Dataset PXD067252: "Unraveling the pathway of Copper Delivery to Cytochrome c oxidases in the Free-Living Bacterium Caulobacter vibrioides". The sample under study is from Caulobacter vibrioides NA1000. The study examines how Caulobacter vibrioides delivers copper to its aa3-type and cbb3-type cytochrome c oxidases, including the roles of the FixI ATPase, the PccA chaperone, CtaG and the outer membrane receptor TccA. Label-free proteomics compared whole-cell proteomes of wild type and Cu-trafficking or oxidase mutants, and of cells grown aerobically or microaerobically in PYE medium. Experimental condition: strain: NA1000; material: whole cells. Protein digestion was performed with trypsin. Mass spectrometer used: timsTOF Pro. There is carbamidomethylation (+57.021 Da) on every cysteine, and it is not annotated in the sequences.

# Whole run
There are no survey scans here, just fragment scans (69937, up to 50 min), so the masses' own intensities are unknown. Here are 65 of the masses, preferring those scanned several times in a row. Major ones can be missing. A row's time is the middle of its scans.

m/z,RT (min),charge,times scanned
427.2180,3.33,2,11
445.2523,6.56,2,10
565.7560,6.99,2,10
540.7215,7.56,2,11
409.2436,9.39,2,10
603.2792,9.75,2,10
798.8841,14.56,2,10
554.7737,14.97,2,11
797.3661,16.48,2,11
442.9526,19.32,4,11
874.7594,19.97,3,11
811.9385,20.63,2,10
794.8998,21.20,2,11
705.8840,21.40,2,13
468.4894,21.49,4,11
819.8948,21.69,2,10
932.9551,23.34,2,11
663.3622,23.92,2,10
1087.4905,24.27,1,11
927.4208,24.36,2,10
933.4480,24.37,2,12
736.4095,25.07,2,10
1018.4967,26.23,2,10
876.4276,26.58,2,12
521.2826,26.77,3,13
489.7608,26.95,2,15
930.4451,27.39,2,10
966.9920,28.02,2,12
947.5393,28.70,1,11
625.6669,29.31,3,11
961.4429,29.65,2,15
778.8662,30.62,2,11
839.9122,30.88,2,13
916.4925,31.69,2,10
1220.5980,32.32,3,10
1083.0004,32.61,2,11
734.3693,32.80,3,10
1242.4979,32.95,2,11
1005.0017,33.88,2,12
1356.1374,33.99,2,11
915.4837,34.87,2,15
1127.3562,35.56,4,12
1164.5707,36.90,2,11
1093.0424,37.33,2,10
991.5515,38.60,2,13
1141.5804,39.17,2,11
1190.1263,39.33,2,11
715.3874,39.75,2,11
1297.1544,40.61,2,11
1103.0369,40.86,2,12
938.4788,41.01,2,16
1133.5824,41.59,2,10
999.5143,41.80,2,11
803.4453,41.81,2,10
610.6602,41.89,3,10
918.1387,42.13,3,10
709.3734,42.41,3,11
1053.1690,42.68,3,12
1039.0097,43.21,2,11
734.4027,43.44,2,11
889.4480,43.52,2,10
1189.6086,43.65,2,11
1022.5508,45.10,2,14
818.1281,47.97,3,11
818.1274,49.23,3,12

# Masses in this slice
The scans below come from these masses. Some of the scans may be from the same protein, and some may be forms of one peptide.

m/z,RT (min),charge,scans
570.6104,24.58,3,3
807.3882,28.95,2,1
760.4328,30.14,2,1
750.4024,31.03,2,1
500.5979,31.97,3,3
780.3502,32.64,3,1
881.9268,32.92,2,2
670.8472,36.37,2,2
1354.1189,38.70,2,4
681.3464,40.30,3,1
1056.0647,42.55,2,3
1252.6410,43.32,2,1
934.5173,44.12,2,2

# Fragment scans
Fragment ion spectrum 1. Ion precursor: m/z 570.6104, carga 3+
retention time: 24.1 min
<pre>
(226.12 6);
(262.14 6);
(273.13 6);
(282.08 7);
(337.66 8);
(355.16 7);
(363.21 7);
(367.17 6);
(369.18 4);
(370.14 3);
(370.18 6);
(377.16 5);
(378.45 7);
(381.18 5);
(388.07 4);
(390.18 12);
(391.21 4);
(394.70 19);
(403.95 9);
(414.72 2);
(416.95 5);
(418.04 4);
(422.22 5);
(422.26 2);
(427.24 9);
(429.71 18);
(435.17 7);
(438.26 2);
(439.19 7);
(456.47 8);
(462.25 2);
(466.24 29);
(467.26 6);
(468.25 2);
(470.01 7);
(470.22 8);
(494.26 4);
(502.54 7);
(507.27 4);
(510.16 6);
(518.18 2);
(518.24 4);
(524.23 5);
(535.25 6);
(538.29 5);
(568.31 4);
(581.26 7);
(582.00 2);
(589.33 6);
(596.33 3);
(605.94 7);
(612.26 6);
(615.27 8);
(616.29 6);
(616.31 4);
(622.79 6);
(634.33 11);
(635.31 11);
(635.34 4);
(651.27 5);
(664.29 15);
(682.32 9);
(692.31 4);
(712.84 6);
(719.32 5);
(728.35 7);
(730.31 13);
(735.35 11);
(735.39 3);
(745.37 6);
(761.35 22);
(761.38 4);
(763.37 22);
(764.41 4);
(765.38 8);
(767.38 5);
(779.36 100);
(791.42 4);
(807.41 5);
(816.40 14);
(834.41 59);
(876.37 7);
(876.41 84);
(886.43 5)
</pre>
Putative peptide: VGAHTPAEAPPTGFDDK, 0.99
Source protein: Carboxy-terminal processing protease (CCNA_03548, A0A0H3CF90)
Fragment assignments: [(262.14, "y2"), (367.17, "internal GAHT"), (369.18, "internal PAEA"), (377.16, "y3"), (381.18, "y7-H2O²⁺"), (390.18, "y7²⁺"), (429.71, "y8-H2O²⁺"), (466.24, "b5"), (524.23, "y4"), (581.26, "y5"), (616.31, "b7-H2O"), (622.79, "y12²⁺"), (634.33, "b7"), (664.29, "y6-H2O"), (682.32, "y6"), (745.37, "b8-H2O"), (761.35, "y7-H2O"), (763.37, "b8"), (779.36, "y7"), (816.40, "b9-H2O"), (834.41, "b9"), (876.41, "y8")]

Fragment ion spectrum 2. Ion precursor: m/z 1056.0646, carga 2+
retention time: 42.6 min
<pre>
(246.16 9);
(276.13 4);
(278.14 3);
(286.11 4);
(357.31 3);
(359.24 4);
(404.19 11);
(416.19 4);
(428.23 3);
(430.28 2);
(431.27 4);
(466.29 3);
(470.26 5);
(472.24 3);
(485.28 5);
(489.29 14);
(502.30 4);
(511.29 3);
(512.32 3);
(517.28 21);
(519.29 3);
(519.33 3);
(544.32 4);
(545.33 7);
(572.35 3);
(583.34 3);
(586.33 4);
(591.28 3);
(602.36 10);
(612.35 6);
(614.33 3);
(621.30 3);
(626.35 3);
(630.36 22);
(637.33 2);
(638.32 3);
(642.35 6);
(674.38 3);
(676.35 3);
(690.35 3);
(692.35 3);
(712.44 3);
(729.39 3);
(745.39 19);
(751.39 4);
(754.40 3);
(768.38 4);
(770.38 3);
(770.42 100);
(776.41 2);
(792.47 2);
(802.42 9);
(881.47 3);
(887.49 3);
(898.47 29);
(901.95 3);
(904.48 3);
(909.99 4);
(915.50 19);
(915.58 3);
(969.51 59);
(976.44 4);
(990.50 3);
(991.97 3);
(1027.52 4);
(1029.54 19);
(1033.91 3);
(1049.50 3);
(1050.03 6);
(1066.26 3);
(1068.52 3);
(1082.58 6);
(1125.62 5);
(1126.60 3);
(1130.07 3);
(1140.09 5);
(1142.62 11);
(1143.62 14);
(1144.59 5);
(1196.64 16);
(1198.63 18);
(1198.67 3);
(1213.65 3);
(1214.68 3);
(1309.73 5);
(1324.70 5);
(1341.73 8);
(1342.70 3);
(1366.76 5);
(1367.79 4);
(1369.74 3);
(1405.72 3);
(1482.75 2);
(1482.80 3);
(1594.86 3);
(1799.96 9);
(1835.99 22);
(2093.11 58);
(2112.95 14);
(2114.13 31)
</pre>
Putative peptide: none found

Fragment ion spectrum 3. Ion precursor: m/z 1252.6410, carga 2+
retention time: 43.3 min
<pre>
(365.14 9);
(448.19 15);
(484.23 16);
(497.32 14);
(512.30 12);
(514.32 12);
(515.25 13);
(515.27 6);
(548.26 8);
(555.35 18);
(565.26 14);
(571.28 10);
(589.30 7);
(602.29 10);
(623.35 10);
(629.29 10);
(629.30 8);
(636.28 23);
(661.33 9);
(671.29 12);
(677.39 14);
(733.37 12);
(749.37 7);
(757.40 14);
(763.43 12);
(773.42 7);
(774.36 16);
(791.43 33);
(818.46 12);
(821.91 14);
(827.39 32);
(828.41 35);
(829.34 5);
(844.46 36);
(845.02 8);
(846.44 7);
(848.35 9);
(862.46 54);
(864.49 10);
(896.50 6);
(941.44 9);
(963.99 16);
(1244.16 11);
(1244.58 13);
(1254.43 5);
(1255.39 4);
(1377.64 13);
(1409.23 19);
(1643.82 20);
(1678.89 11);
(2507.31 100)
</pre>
Putative peptide: NYSTVLLAPGYGLTLNPTNPDQR, 0.90
Source protein: TonB-dependent receptor (CCNA_03263, A0A0H3CCQ2)
Fragment assignments: [(365.14, "b3"), (448.19, "b4-H2O"), (515.27, "y4"), (565.26, "b5"), (629.30, "y5"), (661.33, "b6-NH3"), (763.43, "a7"), (773.42, "b7-H2O"), (791.43, "b7"), (821.91, "y15²⁺"), (827.39, "y7"), (844.46, "b8-H2O"), (862.46, "b8"), (941.44, "y8")]

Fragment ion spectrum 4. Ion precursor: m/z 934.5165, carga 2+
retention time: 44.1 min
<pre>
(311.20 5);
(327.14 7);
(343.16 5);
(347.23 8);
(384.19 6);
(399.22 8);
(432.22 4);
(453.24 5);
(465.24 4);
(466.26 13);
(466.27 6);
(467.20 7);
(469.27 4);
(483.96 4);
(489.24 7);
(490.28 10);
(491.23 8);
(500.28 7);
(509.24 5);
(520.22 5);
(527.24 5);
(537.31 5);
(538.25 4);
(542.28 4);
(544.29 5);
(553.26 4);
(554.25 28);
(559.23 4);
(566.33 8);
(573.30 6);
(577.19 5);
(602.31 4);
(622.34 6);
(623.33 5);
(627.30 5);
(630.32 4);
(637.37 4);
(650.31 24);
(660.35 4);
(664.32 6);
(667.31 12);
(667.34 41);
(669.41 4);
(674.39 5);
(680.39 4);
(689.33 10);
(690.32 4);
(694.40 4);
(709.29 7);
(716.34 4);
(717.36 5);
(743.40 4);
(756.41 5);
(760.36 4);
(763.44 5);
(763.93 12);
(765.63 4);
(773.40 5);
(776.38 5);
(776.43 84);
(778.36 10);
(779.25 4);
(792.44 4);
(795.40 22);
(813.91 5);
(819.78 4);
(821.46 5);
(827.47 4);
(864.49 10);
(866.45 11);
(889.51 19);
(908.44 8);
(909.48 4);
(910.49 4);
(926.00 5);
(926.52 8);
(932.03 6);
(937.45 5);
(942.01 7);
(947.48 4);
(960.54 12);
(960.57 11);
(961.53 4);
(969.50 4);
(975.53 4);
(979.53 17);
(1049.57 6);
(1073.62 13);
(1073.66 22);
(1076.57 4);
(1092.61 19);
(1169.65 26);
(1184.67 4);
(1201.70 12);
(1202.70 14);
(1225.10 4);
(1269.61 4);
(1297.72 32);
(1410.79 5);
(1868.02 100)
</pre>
Putative peptide: IDGGPNLQLAIPNVTFAK, 0.90
Source protein: TonB-dependent receptor (CCNA_03263, A0A0H3CCQ2)
Fragment assignments: [(343.16, "b4"), (466.26, "y4"), (554.25, "b6"), (566.33, "internal PNLQL"), (630.32, "internal PNVTFA"), (637.37, "internal PNLQLA"), (650.31, "b7-NH3"), (667.34, "b7"), (763.44, "y14²⁺"), (776.43, "y7"), (778.36, "b8-NH3"), (795.40, "b8"), (889.51, "y8"), (926.00, "parent-NH3²⁺"), (960.54, "y9"), (961.53, "b10-H2O"), (979.53, "b10"), (1092.61, "b11"), (1184.67, "y11-NH3"), (1201.70, "y11"), (1202.70, "y11+i"), (1410.79, "y13-H2O"), (1868.02, "parent")]

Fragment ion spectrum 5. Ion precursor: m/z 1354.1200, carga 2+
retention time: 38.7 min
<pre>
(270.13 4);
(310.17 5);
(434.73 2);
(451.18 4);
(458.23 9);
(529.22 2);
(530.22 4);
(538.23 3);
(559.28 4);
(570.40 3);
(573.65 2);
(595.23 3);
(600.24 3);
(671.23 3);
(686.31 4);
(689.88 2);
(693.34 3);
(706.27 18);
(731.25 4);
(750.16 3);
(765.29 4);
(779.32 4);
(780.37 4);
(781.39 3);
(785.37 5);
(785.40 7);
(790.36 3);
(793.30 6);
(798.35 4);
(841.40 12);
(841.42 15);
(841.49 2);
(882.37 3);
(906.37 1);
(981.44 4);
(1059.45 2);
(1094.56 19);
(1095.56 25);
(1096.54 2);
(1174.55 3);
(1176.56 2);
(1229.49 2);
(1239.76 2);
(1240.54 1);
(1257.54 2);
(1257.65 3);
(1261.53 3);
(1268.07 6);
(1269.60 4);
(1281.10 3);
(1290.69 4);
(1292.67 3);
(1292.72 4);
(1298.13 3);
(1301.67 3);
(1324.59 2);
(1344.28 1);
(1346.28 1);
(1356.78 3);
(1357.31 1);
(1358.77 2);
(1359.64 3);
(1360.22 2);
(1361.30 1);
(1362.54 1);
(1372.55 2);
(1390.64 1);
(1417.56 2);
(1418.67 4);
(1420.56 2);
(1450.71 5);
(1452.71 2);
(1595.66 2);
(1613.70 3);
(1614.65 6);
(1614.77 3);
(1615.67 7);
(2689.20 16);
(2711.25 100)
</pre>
Putative peptide: SSGQCWSITSYCPVPGVGPQTPADR, 0.90
Source protein: 3-hydroxyisobutyrate dehydrogenase (CCNA_01416, A0A0H3C9B4)
Fragment assignments: [(458.23, "y4"), (559.28, "y5"), (706.27, "b6"), (793.30, "b7"), (841.42, "y8"), (906.37, "b8"), (1094.56, "y11"), (1095.56, "y11+i"), (1174.55, "y21²⁺"), (1257.54, "b11"), (1290.69, "y13"), (1417.56, "b12"), (1450.71, "y14"), (1595.66, "b14-H2O"), (1613.70, "b14")]

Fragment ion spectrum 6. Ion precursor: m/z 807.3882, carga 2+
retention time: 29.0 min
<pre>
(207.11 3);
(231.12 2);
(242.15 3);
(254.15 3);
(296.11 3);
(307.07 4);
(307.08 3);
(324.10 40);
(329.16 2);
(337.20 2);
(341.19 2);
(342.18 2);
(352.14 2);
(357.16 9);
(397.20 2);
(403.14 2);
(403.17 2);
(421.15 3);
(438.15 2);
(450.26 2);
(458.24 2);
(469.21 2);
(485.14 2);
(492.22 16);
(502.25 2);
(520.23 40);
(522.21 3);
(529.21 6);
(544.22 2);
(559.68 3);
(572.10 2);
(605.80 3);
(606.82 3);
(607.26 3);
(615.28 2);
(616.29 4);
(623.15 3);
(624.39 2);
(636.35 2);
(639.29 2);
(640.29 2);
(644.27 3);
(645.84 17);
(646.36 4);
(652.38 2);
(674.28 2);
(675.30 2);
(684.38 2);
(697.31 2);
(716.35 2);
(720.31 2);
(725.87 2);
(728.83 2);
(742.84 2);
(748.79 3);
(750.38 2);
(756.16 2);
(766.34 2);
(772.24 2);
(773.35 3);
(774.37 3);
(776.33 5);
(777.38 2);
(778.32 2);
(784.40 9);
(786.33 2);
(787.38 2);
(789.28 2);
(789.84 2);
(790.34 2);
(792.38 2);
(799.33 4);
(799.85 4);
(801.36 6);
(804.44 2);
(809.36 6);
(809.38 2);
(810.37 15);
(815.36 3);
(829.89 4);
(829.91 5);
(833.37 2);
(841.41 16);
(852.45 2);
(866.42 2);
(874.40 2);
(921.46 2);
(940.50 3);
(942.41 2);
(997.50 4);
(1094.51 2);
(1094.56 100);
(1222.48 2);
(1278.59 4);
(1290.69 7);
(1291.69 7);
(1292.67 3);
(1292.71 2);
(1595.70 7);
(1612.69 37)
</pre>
Against scan 5, this peptide measures about 1093.46 Da lighter. Shared peaks include scan 5's y4, y8, y11 and y13. Shifted by that mass: scan 5's b12 to 324.10 (b2 here), b14 to 520.23 (b4 here).
Putative peptide: YCPVPGVGPQTPADR, 0.99
Source protein: 3-hydroxyisobutyrate dehydrogenase (CCNA_01416, A0A0H3C9B4)
Fragment assignments: [(254.15, "internal VPG"), (296.11, "a2"), (324.10, "b2"), (357.16, "internal CPV"), (403.14, "b3-H2O"), (421.15, "b3"), (458.24, "y4"), (492.22, "a4"), (520.23, "b4"), (645.84, "y13²⁺"), (674.28, "b6"), (725.87, "y14²⁺"), (773.35, "b7"), (784.40, "y7"), (841.41, "y8"), (940.50, "y9"), (997.50, "y10"), (1094.56, "y11"), (1290.69, "y13"), (1291.69, "y13+i")]

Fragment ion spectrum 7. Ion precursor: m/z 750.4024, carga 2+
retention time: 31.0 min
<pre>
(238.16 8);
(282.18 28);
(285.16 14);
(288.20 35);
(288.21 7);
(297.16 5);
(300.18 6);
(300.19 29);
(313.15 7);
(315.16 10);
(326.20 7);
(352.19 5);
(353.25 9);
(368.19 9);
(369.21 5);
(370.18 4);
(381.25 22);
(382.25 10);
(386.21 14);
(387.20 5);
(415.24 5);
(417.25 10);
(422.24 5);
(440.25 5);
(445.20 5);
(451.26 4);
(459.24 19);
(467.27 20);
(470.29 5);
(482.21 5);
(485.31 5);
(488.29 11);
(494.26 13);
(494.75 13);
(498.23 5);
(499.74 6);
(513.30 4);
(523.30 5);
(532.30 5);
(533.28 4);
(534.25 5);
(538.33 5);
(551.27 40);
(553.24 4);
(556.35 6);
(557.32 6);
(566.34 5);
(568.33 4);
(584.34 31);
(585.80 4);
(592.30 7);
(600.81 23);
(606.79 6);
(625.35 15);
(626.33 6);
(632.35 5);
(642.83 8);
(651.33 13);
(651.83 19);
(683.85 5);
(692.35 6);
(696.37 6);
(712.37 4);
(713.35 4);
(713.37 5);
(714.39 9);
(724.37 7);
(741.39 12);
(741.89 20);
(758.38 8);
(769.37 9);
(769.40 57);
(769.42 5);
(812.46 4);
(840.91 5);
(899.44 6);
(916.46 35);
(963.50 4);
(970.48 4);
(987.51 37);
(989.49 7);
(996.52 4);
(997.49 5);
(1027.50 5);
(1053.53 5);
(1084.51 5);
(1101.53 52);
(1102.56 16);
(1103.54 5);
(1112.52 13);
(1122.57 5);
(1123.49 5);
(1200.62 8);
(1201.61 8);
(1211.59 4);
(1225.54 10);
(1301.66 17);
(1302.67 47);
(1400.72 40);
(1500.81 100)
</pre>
Putative peptide: VVTVNAFGSHAELR, 0.99
Source protein: Quinone oxidoreductase (CCNA_01640, A0A0H3C737)
Fragment assignments: [(282.18, "b3-H2O"), (285.16, "internal VNA"), (288.21, "y2"), (297.16, "internal TVN-H2O"), (300.19, "b3"), (315.16, "internal TVN"), (381.25, "b4-H2O"), (417.25, "y3"), (488.29, "y4"), (494.26, "y9²⁺"), (513.30, "b5"), (533.28, "b11-H2O²⁺"), (551.27, "y10²⁺"), (556.35, "a6"), (566.34, "b6-H2O"), (584.34, "b6"), (592.30, "y11-NH3²⁺"), (600.81, "y11²⁺"), (625.35, "y5"), (642.83, "y12-NH3²⁺"), (651.33, "y12²⁺"), (692.35, "y13-NH3²⁺"), (712.37, "y6"), (714.39, "b7-NH3"), (741.39, "parent-H2O²⁺"), (741.89, "parent-NH3²⁺"), (769.40, "y7"), (899.44, "y8-NH3"), (916.46, "y8"), (970.48, "y9-NH3"), (987.51, "y9"), (1084.51, "y10-NH3"), (1101.53, "y10"), (1200.62, "y11"), (1301.66, "y12"), (1400.72, "y13")]

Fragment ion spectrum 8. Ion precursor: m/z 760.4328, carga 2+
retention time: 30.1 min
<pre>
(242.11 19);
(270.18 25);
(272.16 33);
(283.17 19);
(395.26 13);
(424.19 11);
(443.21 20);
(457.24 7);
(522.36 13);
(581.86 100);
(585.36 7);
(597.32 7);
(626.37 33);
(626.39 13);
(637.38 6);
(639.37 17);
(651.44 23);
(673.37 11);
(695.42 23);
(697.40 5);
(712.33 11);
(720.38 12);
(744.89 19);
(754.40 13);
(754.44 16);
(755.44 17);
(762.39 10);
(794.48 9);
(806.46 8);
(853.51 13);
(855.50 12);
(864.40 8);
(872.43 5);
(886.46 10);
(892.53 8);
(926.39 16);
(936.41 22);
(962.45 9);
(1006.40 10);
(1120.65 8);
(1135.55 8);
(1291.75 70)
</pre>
Putative peptide: LDEPVIVGAPTRPR, 0.90
Source protein: Uncharacterized protein (CCNA_02452, A0A0H3CC50)
Fragment assignments: [(270.18, "internal IVG"), (581.86, "y11²⁺"), (626.37, "y5"), (637.38, "y12-H2O²⁺"), (673.37, "b13²⁺"), (754.44, "y7"), (853.51, "y8"), (1291.75, "y12")]

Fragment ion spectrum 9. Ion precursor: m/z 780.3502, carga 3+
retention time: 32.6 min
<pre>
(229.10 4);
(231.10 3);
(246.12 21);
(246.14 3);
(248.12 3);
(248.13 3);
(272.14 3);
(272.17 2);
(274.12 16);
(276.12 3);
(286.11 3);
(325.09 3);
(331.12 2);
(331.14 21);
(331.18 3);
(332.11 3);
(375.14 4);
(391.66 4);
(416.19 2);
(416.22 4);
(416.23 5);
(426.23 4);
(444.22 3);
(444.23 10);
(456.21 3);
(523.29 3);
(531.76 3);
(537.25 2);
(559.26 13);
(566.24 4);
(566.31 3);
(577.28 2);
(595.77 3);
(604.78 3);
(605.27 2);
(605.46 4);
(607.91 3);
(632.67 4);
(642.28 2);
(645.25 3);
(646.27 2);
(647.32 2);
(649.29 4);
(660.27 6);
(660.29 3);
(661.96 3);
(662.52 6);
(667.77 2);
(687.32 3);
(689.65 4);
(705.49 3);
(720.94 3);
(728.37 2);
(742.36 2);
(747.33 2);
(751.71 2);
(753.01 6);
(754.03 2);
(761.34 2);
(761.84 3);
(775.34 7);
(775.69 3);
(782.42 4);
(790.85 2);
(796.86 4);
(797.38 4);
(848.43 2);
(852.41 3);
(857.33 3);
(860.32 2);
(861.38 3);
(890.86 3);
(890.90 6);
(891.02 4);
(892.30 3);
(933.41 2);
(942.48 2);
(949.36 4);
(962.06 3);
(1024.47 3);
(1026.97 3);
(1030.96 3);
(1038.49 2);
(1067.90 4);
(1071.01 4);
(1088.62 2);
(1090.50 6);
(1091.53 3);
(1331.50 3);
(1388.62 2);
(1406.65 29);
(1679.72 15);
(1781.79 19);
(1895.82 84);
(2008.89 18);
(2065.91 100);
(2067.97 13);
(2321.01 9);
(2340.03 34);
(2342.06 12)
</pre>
Putative peptide: CIGIDTSADPTGDGHNYYLNR, 0.99
Source protein: TonB-dependent receptor (CCNA_03263, A0A0H3CCQ2)
Fragment assignments: [(246.12, "a2"), (272.14, "y2-NH3"), (274.12, "b2"), (331.12, "internal TGDG"), (331.14, "b3"), (416.23, "a4"), (444.23, "b4"), (559.26, "b5"), (595.77, "y10-H2O²⁺"), (604.78, "y10²⁺"), (660.29, "b6"), (728.37, "y5"), (747.33, "b7"), (761.34, "y13²⁺"), (761.84, "y13²⁺+i"), (796.86, "y14²⁺"), (890.90, "y16²⁺"), (933.41, "b9"), (1024.47, "y19-H2O²⁺"), (1388.62, "y12-H2O"), (1406.65, "y12"), (1679.72, "y15"), (1895.82, "y17"), (2008.89, "y18"), (2065.91, "y19")]

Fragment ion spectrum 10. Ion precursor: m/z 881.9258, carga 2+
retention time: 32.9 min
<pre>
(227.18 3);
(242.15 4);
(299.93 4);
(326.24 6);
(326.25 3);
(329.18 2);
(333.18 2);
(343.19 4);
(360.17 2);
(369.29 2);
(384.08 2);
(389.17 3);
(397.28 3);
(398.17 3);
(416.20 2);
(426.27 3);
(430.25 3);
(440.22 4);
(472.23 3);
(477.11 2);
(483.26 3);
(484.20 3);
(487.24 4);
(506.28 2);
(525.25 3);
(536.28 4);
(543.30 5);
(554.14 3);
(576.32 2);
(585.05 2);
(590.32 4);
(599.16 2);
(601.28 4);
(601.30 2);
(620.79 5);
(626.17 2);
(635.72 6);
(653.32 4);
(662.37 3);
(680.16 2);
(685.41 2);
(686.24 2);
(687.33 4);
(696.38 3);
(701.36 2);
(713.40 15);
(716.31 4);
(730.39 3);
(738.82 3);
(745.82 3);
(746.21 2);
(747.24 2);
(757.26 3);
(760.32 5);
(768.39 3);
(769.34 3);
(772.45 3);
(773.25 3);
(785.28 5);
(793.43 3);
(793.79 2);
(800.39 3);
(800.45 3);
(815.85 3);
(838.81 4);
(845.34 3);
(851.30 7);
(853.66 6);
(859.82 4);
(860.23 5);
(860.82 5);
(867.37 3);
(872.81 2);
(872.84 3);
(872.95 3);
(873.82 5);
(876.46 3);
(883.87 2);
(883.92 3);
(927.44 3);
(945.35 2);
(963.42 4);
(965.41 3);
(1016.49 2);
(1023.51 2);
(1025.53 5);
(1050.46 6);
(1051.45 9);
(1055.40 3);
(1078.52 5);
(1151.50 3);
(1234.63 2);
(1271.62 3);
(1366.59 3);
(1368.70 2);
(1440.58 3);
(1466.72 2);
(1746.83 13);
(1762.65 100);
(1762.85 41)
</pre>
Putative peptide: LIVACGVSPASSEMADR, 0.90
Source protein: Uncharacterized protein (CCNA_02452, A0A0H3CC50)
Fragment assignments: [(227.18, "b2"), (326.25, "b3"), (369.29, "a4"), (397.28, "b4"), (685.41, "a7"), (713.40, "b7"), (760.32, "y15-NH3²⁺"), (772.45, "a8"), (800.45, "b8"), (963.42, "y9"), (1050.46, "y10"), (1271.62, "b13"), (1366.59, "y13"), (1762.85, "parent")]

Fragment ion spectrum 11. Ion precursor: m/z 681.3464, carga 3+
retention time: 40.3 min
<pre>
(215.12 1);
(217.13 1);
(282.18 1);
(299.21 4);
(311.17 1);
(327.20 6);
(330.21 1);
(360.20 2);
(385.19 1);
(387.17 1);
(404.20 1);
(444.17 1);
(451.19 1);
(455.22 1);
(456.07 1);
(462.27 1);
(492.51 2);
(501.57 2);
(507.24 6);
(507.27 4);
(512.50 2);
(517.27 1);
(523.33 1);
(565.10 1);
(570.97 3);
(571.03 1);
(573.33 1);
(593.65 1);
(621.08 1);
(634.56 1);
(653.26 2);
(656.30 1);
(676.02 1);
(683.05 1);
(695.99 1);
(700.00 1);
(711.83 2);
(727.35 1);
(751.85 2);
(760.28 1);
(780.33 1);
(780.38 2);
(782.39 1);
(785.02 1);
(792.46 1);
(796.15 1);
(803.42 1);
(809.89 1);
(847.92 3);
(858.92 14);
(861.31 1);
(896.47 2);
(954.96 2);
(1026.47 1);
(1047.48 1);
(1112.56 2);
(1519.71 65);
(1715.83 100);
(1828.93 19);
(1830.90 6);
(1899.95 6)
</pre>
Putative peptide: AAAIPVPFGTAHECLFGAGR, 0.99
Source protein: Quinone oxidoreductase (CCNA_01640, A0A0H3C737)
Fragment assignments: [(299.21, "a4"), (327.20, "b4"), (360.20, "y4"), (455.22, "y8²⁺"), (507.27, "y5"), (523.33, "b6"), (751.85, "y14-NH3²⁺"), (780.38, "y7"), (809.89, "y15²⁺"), (1519.71, "y14"), (1715.83, "y16"), (1828.93, "y17"), (1899.95, "y18")]

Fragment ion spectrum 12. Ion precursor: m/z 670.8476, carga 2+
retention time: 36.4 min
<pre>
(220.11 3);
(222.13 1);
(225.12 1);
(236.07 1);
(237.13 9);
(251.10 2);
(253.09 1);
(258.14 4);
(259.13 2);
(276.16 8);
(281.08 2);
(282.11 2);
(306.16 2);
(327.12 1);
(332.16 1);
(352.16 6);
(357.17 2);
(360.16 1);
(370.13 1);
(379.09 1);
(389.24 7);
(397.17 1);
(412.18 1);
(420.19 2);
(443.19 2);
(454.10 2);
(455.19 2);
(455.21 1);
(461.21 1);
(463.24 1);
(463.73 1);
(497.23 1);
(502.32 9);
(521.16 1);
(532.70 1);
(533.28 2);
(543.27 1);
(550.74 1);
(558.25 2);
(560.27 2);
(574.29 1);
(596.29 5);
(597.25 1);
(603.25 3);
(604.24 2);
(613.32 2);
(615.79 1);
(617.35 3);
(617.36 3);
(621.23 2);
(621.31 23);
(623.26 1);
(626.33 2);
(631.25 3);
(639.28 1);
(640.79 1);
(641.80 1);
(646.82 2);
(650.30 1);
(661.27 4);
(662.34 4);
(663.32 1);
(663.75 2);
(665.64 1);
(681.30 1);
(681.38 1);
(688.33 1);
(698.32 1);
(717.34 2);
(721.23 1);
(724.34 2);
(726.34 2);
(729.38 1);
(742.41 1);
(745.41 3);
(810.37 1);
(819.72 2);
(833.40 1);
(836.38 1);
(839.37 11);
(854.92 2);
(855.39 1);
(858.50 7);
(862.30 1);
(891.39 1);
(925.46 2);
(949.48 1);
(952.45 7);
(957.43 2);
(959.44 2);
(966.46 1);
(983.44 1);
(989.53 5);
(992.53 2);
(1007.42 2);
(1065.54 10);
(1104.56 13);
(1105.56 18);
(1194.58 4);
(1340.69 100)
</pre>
Putative peptide: VHDMIQDLIEK, 0.99
Source protein: Quinone oxidoreductase (CCNA_01640, A0A0H3C737)
Fragment assignments: [(237.13, "b2"), (258.14, "y2-H2O"), (259.13, "y2-NH3"), (276.16, "y2"), (352.16, "b3"), (389.24, "y3"), (420.19, "b7²⁺"), (502.32, "y4"), (533.28, "b9²⁺"), (596.29, "b5"), (617.35, "y5"), (621.31, "y10²⁺"), (662.34, "parent-NH3²⁺"), (724.34, "b6"), (745.41, "y6"), (839.37, "b7"), (858.50, "y7"), (952.45, "b8"), (989.53, "y8"), (1065.54, "b9"), (1104.56, "y9"), (1105.56, "y9+i"), (1194.58, "b10"), (1340.69, "parent")]

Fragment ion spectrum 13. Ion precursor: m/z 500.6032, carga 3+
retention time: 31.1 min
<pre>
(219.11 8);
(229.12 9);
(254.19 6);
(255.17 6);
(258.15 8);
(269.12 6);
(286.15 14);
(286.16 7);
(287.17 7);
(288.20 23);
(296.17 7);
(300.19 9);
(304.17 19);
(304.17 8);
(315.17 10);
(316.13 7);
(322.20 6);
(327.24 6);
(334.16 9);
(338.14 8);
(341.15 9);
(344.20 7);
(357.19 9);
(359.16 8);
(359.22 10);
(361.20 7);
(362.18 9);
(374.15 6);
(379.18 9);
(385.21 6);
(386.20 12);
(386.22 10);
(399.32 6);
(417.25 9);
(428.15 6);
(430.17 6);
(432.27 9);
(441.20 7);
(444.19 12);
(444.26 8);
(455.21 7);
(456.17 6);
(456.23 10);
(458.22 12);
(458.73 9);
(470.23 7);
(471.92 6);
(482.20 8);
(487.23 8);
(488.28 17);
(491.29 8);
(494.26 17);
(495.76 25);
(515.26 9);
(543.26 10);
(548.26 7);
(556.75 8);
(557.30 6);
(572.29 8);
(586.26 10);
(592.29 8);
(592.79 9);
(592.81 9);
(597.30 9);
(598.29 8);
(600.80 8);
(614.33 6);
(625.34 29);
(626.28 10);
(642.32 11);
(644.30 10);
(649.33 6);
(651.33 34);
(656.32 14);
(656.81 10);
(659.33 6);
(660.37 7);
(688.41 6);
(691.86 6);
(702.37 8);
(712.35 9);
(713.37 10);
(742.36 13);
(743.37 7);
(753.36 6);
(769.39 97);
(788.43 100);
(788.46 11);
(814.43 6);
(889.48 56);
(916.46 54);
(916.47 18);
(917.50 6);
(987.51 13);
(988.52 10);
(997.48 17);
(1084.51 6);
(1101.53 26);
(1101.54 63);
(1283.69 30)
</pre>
The same neutral mass as scan 7, in a different charge state and at about the same time. Recurring here: that scan's y5, y7, y8, y9, y9²⁺, y10, y11²⁺ and y12²⁺.
Putative peptide: VVTVNAFGSHAELR, 0.99
Source protein: Quinone oxidoreductase (CCNA_01640, A0A0H3C737)
Fragment assignments: [(288.20, "y2"), (300.19, "b3"), (304.17, "y5-H2O²⁺"), (315.17, "internal TVN"), (338.14, "internal HAE"), (385.21, "y7²⁺"), (386.20, "internal TVNA"), (417.25, "y3"), (458.73, "y8²⁺"), (488.28, "y4"), (494.26, "y9²⁺"), (592.29, "y11-NH3²⁺"), (592.79, "y11-NH3²⁺+i"), (598.29, "b12-NH3²⁺"), (600.80, "y11²⁺"), (625.34, "y5"), (642.32, "y12-H2O²⁺"), (651.33, "y12²⁺"), (691.86, "y13-H2O²⁺"), (769.39, "y7"), (788.43, "b8"), (916.47, "y8"), (987.51, "y9"), (1084.51, "y10-NH3"), (1101.54, "y10")]

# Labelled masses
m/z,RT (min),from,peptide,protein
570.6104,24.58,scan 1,VGAHTPAEAPPTGFDDK,Carboxy-terminal processing protease (A0A0H3CF90)
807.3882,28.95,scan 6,YCPVPGVGPQTPADR,3-hydroxyisobutyrate dehydrogenase (A0A0H3C9B4)
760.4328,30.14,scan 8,LDEPVIVGAPTRPR,Uncharacterized protein (A0A0H3CC50)
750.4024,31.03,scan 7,VVTVNAFGSHAELR,Quinone oxidoreductase (A0A0H3C737)
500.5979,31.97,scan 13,VVTVNAFGSHAELR,Quinone oxidoreductase (A0A0H3C737)
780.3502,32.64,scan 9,CIGIDTSADPTGDGHNYYLNR,TonB-dependent receptor (A0A0H3CCQ2)
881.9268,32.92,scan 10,LIVACGVSPASSEMADR,Uncharacterized protein (A0A0H3CC50)
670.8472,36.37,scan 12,VHDMIQDLIEK,Quinone oxidoreductase (A0A0H3C737)
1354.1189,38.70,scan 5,SSGQCWSITSYCPVPGVGPQTPADR,3-hydroxyisobutyrate dehydrogenase (A0A0H3C9B4)
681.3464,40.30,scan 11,AAAIPVPFGTAHECLFGAGR,Quinone oxidoreductase (A0A0H3C737)
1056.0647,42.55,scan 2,no label,-
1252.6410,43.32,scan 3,NYSTVLLAPGYGLTLNPTNPDQR,TonB-dependent receptor (A0A0H3CCQ2)
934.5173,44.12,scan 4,IDGGPNLQLAIPNVTFAK,TonB-dependent receptor (A0A0H3CCQ2)

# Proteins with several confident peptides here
- Scans 3, 4 and 9: 3 peptides of TonB-dependent receptor (CCNA_03263, A0A0H3CCQ2). These scans cover residues 70-87, 492-512 and 551-573 of its 937 residues.
- Scans 5 and 6: 2 peptides of 3-hydroxyisobutyrate dehydrogenase (CCNA_01416, A0A0H3C9B4). These scans cover residues 207-231 of its 298 residues.
- Scans 7, 11, 12 and 13: 3 peptides of Quinone oxidoreductase (CCNA_01640, A0A0H3C737). These scans cover residues 83-96, 115-134 and 271-281 of its 320 residues.
- Scans 8 and 10: 2 peptides of Uncharacterized protein (CCNA_02452, A0A0H3CC50). These scans cover residues 99-115 and 149-162 of its 165 residues.